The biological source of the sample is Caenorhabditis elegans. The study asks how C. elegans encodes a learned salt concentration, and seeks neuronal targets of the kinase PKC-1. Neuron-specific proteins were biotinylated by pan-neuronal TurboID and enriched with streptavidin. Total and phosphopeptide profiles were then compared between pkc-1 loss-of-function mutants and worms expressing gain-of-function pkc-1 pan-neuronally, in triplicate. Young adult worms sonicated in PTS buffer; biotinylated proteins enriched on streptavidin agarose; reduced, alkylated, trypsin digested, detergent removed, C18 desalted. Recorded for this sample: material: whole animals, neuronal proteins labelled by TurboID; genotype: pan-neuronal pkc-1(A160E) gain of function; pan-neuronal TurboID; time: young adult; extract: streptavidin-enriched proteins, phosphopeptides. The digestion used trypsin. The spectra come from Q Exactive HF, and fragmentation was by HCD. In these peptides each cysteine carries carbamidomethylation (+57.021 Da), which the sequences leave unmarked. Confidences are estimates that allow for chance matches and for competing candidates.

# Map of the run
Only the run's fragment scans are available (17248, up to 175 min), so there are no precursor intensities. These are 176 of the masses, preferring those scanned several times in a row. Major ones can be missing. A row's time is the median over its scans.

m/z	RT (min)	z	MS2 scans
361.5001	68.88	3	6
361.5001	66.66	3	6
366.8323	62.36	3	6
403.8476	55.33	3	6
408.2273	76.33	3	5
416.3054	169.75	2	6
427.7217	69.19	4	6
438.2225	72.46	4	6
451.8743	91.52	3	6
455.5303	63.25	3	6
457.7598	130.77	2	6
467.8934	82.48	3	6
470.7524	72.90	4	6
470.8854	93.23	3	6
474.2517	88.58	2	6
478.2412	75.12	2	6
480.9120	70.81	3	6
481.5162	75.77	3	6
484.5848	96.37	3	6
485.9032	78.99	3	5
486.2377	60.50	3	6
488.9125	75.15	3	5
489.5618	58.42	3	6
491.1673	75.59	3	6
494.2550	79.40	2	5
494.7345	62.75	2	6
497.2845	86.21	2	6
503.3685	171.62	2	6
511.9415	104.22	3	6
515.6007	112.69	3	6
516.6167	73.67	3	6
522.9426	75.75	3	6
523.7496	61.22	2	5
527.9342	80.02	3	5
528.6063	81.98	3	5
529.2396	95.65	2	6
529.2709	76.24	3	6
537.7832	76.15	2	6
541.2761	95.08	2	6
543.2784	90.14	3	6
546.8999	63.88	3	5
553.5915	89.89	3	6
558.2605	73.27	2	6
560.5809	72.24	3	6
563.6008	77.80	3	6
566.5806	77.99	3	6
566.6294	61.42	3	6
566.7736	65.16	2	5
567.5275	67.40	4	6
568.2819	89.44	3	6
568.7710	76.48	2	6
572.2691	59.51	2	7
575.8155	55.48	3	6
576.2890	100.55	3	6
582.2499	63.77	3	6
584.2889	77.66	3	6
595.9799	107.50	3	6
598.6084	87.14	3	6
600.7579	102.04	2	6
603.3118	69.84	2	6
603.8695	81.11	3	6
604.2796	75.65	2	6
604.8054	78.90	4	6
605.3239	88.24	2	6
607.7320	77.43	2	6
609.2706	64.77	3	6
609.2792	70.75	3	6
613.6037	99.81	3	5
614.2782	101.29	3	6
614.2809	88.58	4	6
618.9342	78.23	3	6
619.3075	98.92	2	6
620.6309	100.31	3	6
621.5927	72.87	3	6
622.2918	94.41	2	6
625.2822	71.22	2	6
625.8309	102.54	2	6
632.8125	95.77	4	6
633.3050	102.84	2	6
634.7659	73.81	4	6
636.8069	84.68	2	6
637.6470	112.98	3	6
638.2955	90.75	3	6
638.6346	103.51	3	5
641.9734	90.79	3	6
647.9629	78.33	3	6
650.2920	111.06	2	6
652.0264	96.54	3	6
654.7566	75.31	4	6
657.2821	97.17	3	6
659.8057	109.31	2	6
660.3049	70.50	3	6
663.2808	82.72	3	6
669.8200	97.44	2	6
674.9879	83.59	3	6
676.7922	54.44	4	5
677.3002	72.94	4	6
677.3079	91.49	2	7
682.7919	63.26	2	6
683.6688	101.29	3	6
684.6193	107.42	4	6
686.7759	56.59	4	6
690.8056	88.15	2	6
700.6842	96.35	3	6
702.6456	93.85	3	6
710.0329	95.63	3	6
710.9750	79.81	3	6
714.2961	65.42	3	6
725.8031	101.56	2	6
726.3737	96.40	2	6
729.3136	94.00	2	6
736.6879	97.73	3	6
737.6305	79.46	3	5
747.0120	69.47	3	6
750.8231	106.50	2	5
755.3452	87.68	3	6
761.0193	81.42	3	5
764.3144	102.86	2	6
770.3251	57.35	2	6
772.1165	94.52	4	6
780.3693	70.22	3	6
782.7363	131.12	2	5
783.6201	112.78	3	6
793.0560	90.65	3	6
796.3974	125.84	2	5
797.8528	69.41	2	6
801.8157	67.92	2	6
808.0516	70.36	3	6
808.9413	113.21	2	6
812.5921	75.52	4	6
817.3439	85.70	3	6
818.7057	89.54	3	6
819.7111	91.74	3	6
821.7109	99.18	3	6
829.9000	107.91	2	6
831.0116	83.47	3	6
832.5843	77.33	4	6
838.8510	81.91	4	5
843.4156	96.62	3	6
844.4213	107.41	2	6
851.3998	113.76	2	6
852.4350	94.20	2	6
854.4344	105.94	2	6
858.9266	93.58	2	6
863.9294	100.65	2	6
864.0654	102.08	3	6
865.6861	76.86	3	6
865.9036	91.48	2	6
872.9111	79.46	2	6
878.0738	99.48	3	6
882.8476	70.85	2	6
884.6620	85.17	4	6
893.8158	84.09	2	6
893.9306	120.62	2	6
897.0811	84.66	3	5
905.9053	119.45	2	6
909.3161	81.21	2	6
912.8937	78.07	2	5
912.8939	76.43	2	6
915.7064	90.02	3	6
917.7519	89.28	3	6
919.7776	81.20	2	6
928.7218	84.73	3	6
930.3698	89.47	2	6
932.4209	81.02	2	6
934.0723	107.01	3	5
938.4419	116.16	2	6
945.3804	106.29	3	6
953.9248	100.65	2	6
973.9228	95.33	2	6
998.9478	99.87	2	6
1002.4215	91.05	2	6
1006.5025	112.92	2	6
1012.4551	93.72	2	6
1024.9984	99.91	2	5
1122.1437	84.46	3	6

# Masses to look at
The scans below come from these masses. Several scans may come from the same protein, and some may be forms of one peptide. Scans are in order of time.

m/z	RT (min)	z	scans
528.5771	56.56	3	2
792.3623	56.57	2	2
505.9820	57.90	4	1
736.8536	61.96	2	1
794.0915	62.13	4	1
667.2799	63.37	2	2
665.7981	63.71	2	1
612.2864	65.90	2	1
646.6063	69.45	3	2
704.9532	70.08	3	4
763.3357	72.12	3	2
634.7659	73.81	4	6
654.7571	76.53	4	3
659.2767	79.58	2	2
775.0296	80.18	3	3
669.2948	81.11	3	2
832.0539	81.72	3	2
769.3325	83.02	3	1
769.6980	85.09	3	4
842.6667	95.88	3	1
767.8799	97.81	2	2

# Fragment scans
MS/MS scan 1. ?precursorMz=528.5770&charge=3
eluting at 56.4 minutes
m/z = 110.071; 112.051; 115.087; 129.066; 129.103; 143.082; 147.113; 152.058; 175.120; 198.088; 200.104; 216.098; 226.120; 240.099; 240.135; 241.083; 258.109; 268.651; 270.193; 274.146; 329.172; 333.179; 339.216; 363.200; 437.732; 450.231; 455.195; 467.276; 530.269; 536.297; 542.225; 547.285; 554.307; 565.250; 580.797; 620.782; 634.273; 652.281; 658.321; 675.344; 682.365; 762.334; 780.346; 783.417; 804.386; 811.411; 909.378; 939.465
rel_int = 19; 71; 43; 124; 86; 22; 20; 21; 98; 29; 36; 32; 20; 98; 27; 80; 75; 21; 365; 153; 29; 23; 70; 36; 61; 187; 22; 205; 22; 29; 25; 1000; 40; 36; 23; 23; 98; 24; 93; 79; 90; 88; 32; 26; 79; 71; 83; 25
ID: RLS(+79.97)QSQEQPSTSR
Est. probability: 99%
Marked peaks: y5 (547.285) | b2 (270.193) | b4-H3PO4 (467.276) | y4 (450.231) | y5^2+ (274.146) | y1 (175.120) | QE-H2O internal (240.099) | b5-H2O (634.273) | y6-NH3 (658.321) | b6-H3PO4 (682.365) | b6-H2O (762.334) | b7 (909.378) | y7 (804.386) | y6 (675.344) | QE internal (258.109) | b7-H3PO4 (811.411) | b3-H3PO4 (339.216) | b5-H3PO4 (554.307) | y3 (363.200) | b4 (565.250) | b6 (780.346) | QS internal (216.098) | y6-H2O^2+ (329.172) | QS-H2O internal (198.088) | b8-H3PO4 (939.465) | b5 (652.281) | b7^2+ (455.195) | QP internal (226.120)

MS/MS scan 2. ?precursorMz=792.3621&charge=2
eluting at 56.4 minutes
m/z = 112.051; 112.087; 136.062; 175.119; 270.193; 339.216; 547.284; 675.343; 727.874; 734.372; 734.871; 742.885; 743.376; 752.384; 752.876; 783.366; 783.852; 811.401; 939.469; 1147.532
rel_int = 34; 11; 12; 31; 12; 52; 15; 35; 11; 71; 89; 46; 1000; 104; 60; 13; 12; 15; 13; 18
The same neutral mass as scan 1, at another charge and at about the same time. Shared peaks include scan 1's b2, y1, y5 and y6.
ID: RLS(+79.97)QSQEQPSTSR
Est. probability: 90%
Marked peaks: precursor-H3PO4^2+ (743.376) | b3-H3PO4 (339.216) | y6 (675.343) | y1 (175.119) | y10 (1147.532) | b7-H3PO4 (811.401) | y5 (547.284) | precursor-H2O^2+ (783.366) | b8-H3PO4 (939.469) | precursor-NH3^2+ (783.852) | b2 (270.193) | immonium R-NH3 (112.087)

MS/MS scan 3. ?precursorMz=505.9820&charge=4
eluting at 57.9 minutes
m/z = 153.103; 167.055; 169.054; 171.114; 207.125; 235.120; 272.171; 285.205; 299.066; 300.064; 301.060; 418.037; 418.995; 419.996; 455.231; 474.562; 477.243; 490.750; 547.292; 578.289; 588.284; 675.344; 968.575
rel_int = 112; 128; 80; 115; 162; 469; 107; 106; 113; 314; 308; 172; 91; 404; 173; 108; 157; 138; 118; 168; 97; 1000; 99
ID: RKS(+79.97)SDNCLAPHPTTNSR
Est. probability: 45%
Other candidates: RKSS(+79.97)DNCLAPHPTTNSR, 40%
The doubt is over which residue is modified.
Marked peaks (top candidate): y6 (675.344) | y8^2+ (455.231) | y5 (578.289) | y4 (477.243) | y9^2+ (490.750) | y10^2+ (547.292) | b2 (285.205)

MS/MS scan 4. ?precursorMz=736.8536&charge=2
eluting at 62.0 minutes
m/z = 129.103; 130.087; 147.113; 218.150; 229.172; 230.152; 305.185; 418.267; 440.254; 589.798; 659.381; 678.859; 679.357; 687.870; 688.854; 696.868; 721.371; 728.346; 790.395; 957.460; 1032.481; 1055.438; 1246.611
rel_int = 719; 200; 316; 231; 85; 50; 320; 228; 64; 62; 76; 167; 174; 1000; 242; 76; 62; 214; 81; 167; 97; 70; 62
ID: KTLNQS(+79.97)STDLSAK
Est. probability: 80%
Other candidates: KTLNQSS(+79.97)TDLSAK, 15%
The doubt is over which residue is modified.
Marked peaks (top candidate): precursor-H3PO4^2+ (687.870) | y1-H2O (129.103) | y3 (305.185) | y1 (147.113) | y2 (218.150) | y4 (418.267) | precursor-NH3^2+ (728.346) | y1-NH3 (130.087) | b9-H3PO4 (957.460) | y10-H3PO4 (1032.481) | y8-H3PO4 (790.395) | b9 (1055.438) | b4-NH3 (440.254) | y7 (721.371) | y12-H3PO4 (1246.611) | b2 (230.152)

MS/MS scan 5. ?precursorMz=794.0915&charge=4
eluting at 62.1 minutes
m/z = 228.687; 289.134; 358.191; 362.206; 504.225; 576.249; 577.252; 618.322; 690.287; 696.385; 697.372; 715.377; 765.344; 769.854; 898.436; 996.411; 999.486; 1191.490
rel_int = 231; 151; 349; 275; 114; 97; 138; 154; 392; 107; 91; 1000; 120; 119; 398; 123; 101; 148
ID: DATCKNPTTSDFHTKEDQTGGS(+79.97)PGAQSQK
Est. probability: 90%
Marked peaks: y7 (715.377) | y10-H3PO4 (898.436) | b6 (690.287) | y7^2+ (358.191) | y3 (362.206) | y6 (618.322) | CK internal (289.134) | b11 (1191.490) | y10 (996.411) | TCKN internal (504.225) | y11-H3PO4 (999.486) | b5 (576.249) | y7-H2O (697.372)

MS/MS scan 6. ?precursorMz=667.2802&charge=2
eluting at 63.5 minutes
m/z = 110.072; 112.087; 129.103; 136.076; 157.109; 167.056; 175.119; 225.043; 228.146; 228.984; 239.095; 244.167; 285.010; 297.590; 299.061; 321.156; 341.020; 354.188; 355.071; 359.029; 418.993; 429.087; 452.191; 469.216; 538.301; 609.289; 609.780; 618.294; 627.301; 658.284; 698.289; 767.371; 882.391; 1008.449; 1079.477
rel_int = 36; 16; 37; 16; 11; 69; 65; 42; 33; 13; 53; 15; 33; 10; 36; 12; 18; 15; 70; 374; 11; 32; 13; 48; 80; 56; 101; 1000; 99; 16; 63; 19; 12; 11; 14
ID: RAGS(+79.97)DNDLSYR
Est. probability: 99%
Marked peaks: precursor-H3PO4^2+ (618.294) | y4 (538.301) | y1 (175.119) | b7-H3PO4 (698.289) | b5-H3PO4 (469.216) | b2 (228.146) | y6 (767.371) | precursor-H2O^2+ (658.284) | immonium Y (136.076) | immonium R-NH3 (112.087) | b4-H3PO4 (354.188) | y10-H3PO4 (1079.477) | y2-NH3 (321.156) | y7 (882.391) | y1-H2O (157.109) | y9-H3PO4 (1008.449)

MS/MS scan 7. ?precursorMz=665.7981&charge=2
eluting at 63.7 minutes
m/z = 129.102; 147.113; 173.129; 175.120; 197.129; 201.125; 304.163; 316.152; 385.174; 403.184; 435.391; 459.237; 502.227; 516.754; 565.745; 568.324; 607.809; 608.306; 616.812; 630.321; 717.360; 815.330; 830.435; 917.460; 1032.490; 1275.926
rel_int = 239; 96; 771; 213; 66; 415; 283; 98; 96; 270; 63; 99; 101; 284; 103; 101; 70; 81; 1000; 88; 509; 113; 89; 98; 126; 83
ID: SLDSISKS(+79.97)EER
Est. probability: 98%
Marked peaks: precursor-H3PO4^2+ (616.812) | a2 (173.129) | y6-H3PO4 (717.360) | b2 (201.125) | y9-H3PO4^2+ (516.754) | y2 (304.163) | b4 (403.184) | y1 (175.120) | y6 (815.330) | y9^2+ (565.745) | y4-H3PO4 (502.227) | y8-H3PO4^2+ (459.237) | b3 (316.152) | b4-H2O (385.174) | y7-H3PO4 (830.435) | y5-H3PO4 (630.321)

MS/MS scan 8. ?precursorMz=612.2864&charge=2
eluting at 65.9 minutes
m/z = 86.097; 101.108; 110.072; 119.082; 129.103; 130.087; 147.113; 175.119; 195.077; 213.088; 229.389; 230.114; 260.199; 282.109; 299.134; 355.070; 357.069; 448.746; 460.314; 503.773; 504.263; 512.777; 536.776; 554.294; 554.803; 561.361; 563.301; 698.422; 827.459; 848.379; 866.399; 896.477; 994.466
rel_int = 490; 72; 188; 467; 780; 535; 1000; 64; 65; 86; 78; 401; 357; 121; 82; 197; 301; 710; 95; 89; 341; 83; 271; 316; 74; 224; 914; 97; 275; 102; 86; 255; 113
ID: TQS(+79.97)EHTSLLK
Est. probability: 99%
Marked peaks: y1 (147.113) | precursor-H3PO4^2+ (563.301) | y1-H2O (129.103) | y8-H3PO4^2+ (448.746) | y1-NH3 (130.087) | immonium L/I (86.097) | b2 (230.114) | y2 (260.199) | y7 (827.459) | y5 (561.361) | immonium H (110.072) | y8 (994.466) | y6 (698.422) | y4 (460.314) | b8-H3PO4 (866.399) | b2-NH3 (213.088) | y9-H3PO4^2+ (512.777) | b3-H3PO4 (299.134) | immonium K (101.108)

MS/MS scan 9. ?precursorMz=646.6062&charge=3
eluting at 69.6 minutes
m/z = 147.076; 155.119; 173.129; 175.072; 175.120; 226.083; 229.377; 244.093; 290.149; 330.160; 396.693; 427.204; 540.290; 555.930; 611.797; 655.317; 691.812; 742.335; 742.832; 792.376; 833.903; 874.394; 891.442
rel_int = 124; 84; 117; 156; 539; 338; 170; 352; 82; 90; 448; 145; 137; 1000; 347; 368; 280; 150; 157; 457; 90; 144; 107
ID: SSS(+79.97)LTCTETVHDIHDR
Est. probability: 85%
Other candidates: SS(+79.97)SLTCTETVHDIHDR, 5%
The doubt is over which residue is modified.
Marked peaks (top candidate): y1 (175.120) | y6 (792.376) | y6^2+ (396.693) | y5 (655.317) | b3-H3PO4 (244.093) | y10^2+ (611.797) | y11^2+ (691.812) | y12^2+ isotope (742.832) | b2 (175.072) | y12^2+ (742.335) | y3 (427.204) | y4 (540.290) | a2 (147.076) | y7 (891.442) | y2 (290.149)

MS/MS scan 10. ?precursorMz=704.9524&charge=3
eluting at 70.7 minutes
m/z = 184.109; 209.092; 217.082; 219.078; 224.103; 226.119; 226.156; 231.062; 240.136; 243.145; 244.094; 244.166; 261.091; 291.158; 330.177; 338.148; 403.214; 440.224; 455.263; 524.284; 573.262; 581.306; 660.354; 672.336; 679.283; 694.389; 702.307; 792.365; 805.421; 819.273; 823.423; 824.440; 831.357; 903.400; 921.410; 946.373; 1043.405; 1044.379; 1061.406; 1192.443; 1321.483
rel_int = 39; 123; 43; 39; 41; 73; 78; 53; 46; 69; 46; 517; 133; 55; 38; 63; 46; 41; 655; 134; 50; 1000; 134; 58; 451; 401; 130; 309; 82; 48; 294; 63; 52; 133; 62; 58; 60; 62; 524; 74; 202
ID: NKSENEEDDMELGS(+79.97)PNPK
Est. probability: 99%
Marked peaks: y6-H3PO4 (581.306) | y4 (455.263) | b9 (1061.406) | y2 (244.166) | y6 (679.283) | y7-H3PO4 (694.389) | y7 (792.365) | y8-H3PO4 (823.423) | b11 (1321.483) | y5-H3PO4 (524.284) | ME internal (261.091) | y8-H2O (903.400) | b6 (702.307) | y2-H2O (226.156) | b10 (1192.443) | b2-NH3 (226.119) | b2 (243.145) | y8 (921.410) | b9-NH3 (1044.379) | b9-H2O (1043.405) | b8 (946.373) | y6-H3PO4^2+ (291.158) | DD internal (231.062) | b7 (831.357) | b5 (573.262) | EN internal (244.094) | SE internal (217.082) | b3 (330.177)

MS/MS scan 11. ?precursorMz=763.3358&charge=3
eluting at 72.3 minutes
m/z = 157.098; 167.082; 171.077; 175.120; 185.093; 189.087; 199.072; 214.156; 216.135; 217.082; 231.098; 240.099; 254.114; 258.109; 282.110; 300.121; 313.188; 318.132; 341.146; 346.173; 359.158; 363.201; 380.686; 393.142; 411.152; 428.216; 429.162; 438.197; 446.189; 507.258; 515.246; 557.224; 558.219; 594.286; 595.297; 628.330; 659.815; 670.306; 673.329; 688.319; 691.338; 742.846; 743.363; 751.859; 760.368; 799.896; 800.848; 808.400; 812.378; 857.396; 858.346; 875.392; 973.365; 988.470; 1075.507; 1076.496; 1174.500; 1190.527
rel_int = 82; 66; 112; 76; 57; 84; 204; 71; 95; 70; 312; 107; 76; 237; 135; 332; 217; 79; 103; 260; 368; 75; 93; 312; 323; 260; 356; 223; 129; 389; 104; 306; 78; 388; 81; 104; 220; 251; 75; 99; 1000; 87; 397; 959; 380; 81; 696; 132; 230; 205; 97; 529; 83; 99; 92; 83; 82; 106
ID: ESTEQLPSKDSLDS(+79.97)PSGSTSR
Est. probability: 99%
Marked peaks: y7 (691.338) | y15-H3PO4^2+ (751.859) | y15^2+ (800.848) | y9-H3PO4 (875.392) | y5 (507.258) | y6 (594.286) | y8-H3PO4 (760.368) | TEQ internal (359.158) | b4-H2O (429.162) | b3-H2O (300.121) | TE internal (231.098) | b5-H2O (557.224) | PSKD internal (428.216) | y7^2+ (346.173) | b6-H2O (670.306) | EQ internal (258.109) | y9-H3PO4^2+ (438.197) | y13-H3PO4^2+ (659.815) | PSK internal (313.188) | y16^2+ (857.396) | b2-H2O (199.072) | y16-H3PO4^2+ (808.400) | STEQ internal (446.189) | EQ-H2O internal (240.099) | y12-H3PO4 (1190.527) | PSKDSL internal (628.330) | PSKDS internal (515.246) | TEQ-H2O internal (341.146) | y10-H3PO4 (988.470) | b6 (688.319) | y8 (858.346) | SK internal (216.135) | y8-H3PO4^2+ (380.686) | y11-H3PO4 (1075.507) | a2 (189.087) | y9 (973.365) | PS-CO internal (157.098) | b3 (318.132) | y1 (175.120) | y3 (363.201) | y7-H2O (673.329) | b2 (217.082) | PS-H2O internal (167.082) | PS internal (185.093)

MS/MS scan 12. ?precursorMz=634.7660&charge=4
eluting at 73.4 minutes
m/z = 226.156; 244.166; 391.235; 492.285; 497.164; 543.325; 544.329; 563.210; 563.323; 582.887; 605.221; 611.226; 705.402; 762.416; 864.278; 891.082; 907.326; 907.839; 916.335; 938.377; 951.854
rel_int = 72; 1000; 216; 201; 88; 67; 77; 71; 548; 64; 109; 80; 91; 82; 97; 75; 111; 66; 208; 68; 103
ID: (+42.01)-SDDHHDDEHFHTGDSGAAATFPK
Est. probability: 90%
Marked peaks: y2 (244.166) | y5 (563.323) | y3 (391.235) | b16^2+ (916.335) | y4 (492.285) | b16-H2O^2+ (907.326) | b17^2+ (951.854) | b7 (864.278) | y7 (705.402) | b4 (497.164) | y8 (762.416) | b16^3+ (611.226) | y2-H2O (226.156) | b14^3+ (563.210)

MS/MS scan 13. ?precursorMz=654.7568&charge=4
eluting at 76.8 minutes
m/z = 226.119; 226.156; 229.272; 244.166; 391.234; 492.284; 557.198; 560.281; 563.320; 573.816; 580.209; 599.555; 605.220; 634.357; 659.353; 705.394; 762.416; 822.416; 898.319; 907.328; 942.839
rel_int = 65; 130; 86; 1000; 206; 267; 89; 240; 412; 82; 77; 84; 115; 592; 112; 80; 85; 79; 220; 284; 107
ID: (+42.01)-S(+79.97)DDHHDDEHFHTGDSGAAATFPK
Est. probability: 35%
Other candidates: (+42.01)-SDDHHDDEHFHTGDS(+79.97)GAAATFPK, 30%; (+42.01)-SDDHHDDEHFHT(+79.97)GDSGAAATFPK, 25%
The doubt is over which residue is modified.
Marked peaks (top candidate): y2 (244.166) | y6 (634.357) | y5 (563.320) | b16-H3PO4^2+ (907.328) | y4 (492.284) | y3 (391.234) | y2-H2O (226.156) | b17-H3PO4^2+ (942.839) | y8 (762.416) | y7 (705.394)

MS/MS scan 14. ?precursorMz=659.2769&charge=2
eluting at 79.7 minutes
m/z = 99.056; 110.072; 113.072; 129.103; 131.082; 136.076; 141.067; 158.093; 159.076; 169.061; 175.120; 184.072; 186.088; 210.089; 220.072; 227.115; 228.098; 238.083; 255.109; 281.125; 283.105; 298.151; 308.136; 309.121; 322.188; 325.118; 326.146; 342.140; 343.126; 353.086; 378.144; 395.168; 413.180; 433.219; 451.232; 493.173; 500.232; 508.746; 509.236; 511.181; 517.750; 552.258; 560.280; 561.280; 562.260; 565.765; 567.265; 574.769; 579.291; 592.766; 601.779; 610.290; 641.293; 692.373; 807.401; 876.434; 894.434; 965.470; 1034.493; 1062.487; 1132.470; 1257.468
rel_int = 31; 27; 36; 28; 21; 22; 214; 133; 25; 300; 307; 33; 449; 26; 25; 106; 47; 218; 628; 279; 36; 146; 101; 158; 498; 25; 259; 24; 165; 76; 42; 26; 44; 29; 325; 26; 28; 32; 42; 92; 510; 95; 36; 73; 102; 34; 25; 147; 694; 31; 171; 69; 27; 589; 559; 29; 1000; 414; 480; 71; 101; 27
ID: ANS(+79.97)ASDIQEFR
Est. probability: 99%
Marked peaks: y7 (894.434) | y4 (579.291) | b3-H3PO4 (255.109) | y5 (692.373) | y6 (807.401) | y9-H3PO4^2+ (517.750) | y2 (322.188) | y9-H3PO4 (1034.493) | b2 (186.088) | y8 (965.470) | y3 (451.232) | y1 (175.120) | b2-NH3 (169.061) | b4-H3PO4 (326.146) | AS-H2O internal (141.067) | y10-H3PO4^2+ (574.769) | a2 (158.093) | y4-NH3 (562.260) | y9 (1132.470) | b3 (353.086) | y4-H2O (561.280) | precursor-H3PO4^2+ (610.290) | b5-H3PO4 (413.180) | y3-H2O (433.219) | b7-H3PO4 (641.293) | AS internal (159.076) | AS-CO internal (131.082)

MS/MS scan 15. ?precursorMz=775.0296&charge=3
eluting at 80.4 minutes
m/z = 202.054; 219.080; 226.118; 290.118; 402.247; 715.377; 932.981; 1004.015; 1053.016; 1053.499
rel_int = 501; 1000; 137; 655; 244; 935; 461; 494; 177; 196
ID: AM(+15.99)AATGPVQEEGRIT(+79.97)PTDINR
Est. probability: 75%
Other candidates: AM(+15.99)AAT(+79.97)GPVQEEGRITPTDINR, 10%
The doubt is over which residue is modified.
Marked peaks (top candidate): b2 (219.080) | y6 (715.377) | b3 (290.118) | y19-H3PO4^2+ (1004.015) | y17-H3PO4^2+ (932.981) | y3 (402.247) | y19^2+ (1053.016) | b3-CH4SO (226.118)

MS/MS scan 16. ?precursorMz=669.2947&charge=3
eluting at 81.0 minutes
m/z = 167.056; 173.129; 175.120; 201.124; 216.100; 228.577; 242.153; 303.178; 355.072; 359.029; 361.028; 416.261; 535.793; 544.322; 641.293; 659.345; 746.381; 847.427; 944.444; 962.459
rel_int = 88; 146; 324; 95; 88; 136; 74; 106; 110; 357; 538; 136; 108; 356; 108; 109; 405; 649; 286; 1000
ID: TNS(+79.97)SSSISSIDTSDQIQR
Est. probability: 20%
Other candidates: TNSSSSIS(+79.97)SIDTSDQIQR, 15%; TNSSSS(+79.97)ISSIDTSDQIQR, 15%; TNSS(+79.97)SSISSIDTSDQIQR, 15%; another sequence or form, 35%
The doubt is over which residue is modified.
Marked peaks (top candidate): y8 (962.459) | y7 (847.427) | y6 (746.381) | y4 (544.322) | y1 (175.120) | y8-H2O (944.444) | SI-CO internal (173.129) | y3 (416.261) | y5 (659.345) | y2 (303.178) | SI internal (201.124) | b2 (216.100) | QI internal (242.153)

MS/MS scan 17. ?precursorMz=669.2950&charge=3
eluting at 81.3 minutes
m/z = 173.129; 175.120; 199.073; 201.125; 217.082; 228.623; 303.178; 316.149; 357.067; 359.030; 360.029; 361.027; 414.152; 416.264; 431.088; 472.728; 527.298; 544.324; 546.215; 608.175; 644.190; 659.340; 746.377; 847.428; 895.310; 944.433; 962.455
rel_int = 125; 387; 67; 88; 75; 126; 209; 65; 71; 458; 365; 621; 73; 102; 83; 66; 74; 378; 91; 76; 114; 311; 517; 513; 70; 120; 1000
ID: TNS(+79.97)SSSISSIDTSDQIQR
Est. probability: 20%
Other candidates: TNSS(+79.97)SSISSIDTSDQIQR, 15%; T(+79.97)NSSSSISSIDTSDQIQR, 15%; TNSSSS(+79.97)ISSIDTSDQIQR, 15%; another sequence or form, 35%
The doubt is over which residue is modified.
Marked peaks (top candidate): y8 (962.455) | y6 (746.377) | y7 (847.428) | y1 (175.120) | y4 (544.324) | y5 (659.340) | y2 (303.178) | SI-CO internal (173.129) | y8-H2O (944.433) | b6 (644.190) | y3 (416.264) | b6-H3PO4 (546.215) | SI internal (201.125) | DT internal (217.082) | y4-NH3 (527.298) | b2-NH3 (199.073) | y8-H2O^2+ (472.728) | SID internal (316.149)

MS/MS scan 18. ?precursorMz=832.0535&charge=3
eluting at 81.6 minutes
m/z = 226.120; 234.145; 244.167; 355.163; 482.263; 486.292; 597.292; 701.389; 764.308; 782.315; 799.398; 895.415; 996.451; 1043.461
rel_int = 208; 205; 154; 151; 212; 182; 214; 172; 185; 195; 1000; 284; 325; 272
ID: RNSS(+79.97)ASVISATSEKGENVDTFSK
Est. probability: 35%
Other candidates: RNS(+79.97)SASVISATSEKGENVDTFSK, 35%; RNSSAS(+79.97)VISATSEKGENVDTFSK, 15%; another sequence or form, 15%
The doubt is over which residue is modified.
Marked peaks (top candidate): precursor-H3PO4^3+ (799.398) | y9 (996.451) | b8 (895.415) | y5 (597.292) | y4 (482.263) | y2 (234.145) | b7 (782.315) | b7-H2O (764.308)

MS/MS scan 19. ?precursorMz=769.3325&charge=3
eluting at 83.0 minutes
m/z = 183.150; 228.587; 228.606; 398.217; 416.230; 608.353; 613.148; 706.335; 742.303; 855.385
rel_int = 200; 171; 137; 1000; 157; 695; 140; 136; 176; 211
ID: TDTTDHALVADTDDEPIPS(+79.97)GR
Est. probability: 60%
Other candidates: another sequence or form, 40%
Marked peaks: y4-H3PO4 (398.217) | y6-H3PO4 (608.353) | b8 (855.385) | b7 (742.303) | y6 (706.335)

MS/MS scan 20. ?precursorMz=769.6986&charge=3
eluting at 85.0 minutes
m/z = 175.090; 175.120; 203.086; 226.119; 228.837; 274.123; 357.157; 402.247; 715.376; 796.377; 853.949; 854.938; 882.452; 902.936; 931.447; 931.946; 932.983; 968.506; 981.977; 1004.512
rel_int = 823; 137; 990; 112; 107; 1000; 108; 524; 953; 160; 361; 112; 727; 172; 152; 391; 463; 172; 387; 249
ID: AMAATGPVQEEGRIT(+79.97)PTDINR
Est. probability: 90%
Marked peaks: b3 (274.123) | b2 (203.086) | y6 (715.376) | a2 (175.090) | y16-H3PO4^2+ (882.452) | y3 (402.247) | y17-H3PO4^2+ (932.983) | y17^2+ (981.977) | y15-H3PO4^2+ (853.949) | y18-H3PO4^2+ (968.506) | y15^2+ (902.936) | y16^2+ (931.447) | y1 (175.120)

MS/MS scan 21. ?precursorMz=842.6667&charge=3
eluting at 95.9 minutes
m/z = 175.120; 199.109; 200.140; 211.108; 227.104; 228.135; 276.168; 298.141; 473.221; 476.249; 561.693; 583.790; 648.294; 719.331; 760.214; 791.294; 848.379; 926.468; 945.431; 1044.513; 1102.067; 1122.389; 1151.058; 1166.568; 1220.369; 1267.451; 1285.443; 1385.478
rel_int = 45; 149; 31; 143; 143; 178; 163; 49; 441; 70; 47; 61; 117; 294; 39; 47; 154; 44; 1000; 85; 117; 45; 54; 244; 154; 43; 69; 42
ID: S(+79.97)QFSDDETDDYVVPEAGDAETR
Est. probability: 60%
Other candidates: SQFS(+79.97)DDETDDYVVPEAGDAETR, 25%; SQFSDDET(+79.97)DDYVVPEAGDAETR, 10%
The doubt is over which residue is modified.
Marked peaks (top candidate): y9 (945.431) | y9^2+ (473.221) | y7 (719.331) | y2 (276.168) | y8 (848.379) | b10 (1220.369) | PE-CO internal (199.109) | PE internal (227.104) | y6 (648.294) | y4 (476.249) | PEA internal (298.141) | b7-H3PO4 (791.294) | b10-H3PO4 (1122.389) | y1 (175.120)

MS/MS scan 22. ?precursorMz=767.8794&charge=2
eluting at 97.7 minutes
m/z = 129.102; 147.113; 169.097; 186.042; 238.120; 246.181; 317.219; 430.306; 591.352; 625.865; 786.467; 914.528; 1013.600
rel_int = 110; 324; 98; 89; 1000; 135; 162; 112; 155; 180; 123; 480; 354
ID: ADS(+79.97)PAVQQDLLAVK
Est. probability: 99%
Marked peaks: y8 (914.528) | y9 (1013.600) | y1 (147.113) | y12-H3PO4^2+ (625.865) | y3 (317.219) | y11^2+ (591.352) | y2 (246.181) | y7 (786.467) | y4 (430.306) | y1-H2O (129.102) | PA internal (169.097)

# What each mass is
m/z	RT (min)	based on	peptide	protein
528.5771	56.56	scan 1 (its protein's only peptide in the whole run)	RLS(+79.97)QSQEQPSTSR	gld-4 (rests on one peptide)
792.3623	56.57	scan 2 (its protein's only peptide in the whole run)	RLS(+79.97)QSQEQPSTSR	gld-4 (rests on one peptide)
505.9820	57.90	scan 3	RKS(+79.97)SDNCLAPHPTTNSR (site uncertain)	unc-80
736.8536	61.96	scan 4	KTLNQS(+79.97)STDLSAK (site uncertain)	efk-1
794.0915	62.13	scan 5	DATCKNPTTSDFHTKEDQTGGS(+79.97)PGAQSQK	unc-80
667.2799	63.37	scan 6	RAGS(+79.97)DNDLSYR	PID domain-containing protein (H2KZA6)
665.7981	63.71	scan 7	SLDSISKS(+79.97)EER	tex-2
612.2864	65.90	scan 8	TQS(+79.97)EHTSLLK	rpl-35A
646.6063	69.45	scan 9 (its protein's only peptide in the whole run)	SSS(+79.97)LTCTETVHDIHDR (site uncertain)	F28C1.3 (rests on one peptide)
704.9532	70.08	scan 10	NKSENEEDDMELGS(+79.97)PNPK	Ubiquitin carboxyl-terminal hydrolase 47 (Q22240)
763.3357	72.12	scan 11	ESTEQLPSKDSLDS(+79.97)PSGSTSR	mvk-1
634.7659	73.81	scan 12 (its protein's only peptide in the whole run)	(+42.01)-SDDHHDDEHFHTGDSGAAATFPK	iff-2 (rests on one peptide)
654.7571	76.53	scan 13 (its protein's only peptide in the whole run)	(+42.01)-S(+79.97)DDHHDDEHFHTGDSGAAATFPK (site uncertain)	iff-2 (rests on one peptide)
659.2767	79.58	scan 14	ANS(+79.97)ASDIQEFR	tex-2
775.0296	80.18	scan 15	AM(+15.99)AATGPVQEEGRIT(+79.97)PTDINR (site uncertain)	zyg-9
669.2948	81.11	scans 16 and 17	TNS(+79.97)SSSISSIDTSDQIQR (only a guess)	zyg-9, if the peptide is right
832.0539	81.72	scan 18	RNSS(+79.97)ASVISATSEKGENVDTFSK (site uncertain)	mvk-1
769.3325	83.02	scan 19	TDTTDHALVADTDDEPIPS(+79.97)GR (uncertain)	Ubiquitin carboxyl-terminal hydrolase 47 (Q22240), if the peptide is right
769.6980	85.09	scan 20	AMAATGPVQEEGRIT(+79.97)PTDINR	zyg-9
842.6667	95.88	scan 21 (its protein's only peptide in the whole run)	S(+79.97)QFSDDETDDYVVPEAGDAETR (site uncertain)	T19H12.2 (rests on one peptide)
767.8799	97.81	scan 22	ADS(+79.97)PAVQQDLLAVK	mvk-1

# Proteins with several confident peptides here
- Scans 3 and 5: 2 peptides of Protein unc-80 (unc-80, Q9XV66). These scans cover residues 632-648 and 933-961 of its 3263 residues.
- Scans 7 and 14: 2 peptides of SMP-LTD domain-containing protein (tex-2, H2L080). These scans cover residues 142-152 and 473-483 of its 925 residues.
- Scans 11, 18 and 22: 3 peptides of GHMP kinase C-terminal domain-containing protein (mvk-1, A0A8S4QB65). These scans cover residues 108-128, 359-372 and 604-626 of its 737 residues.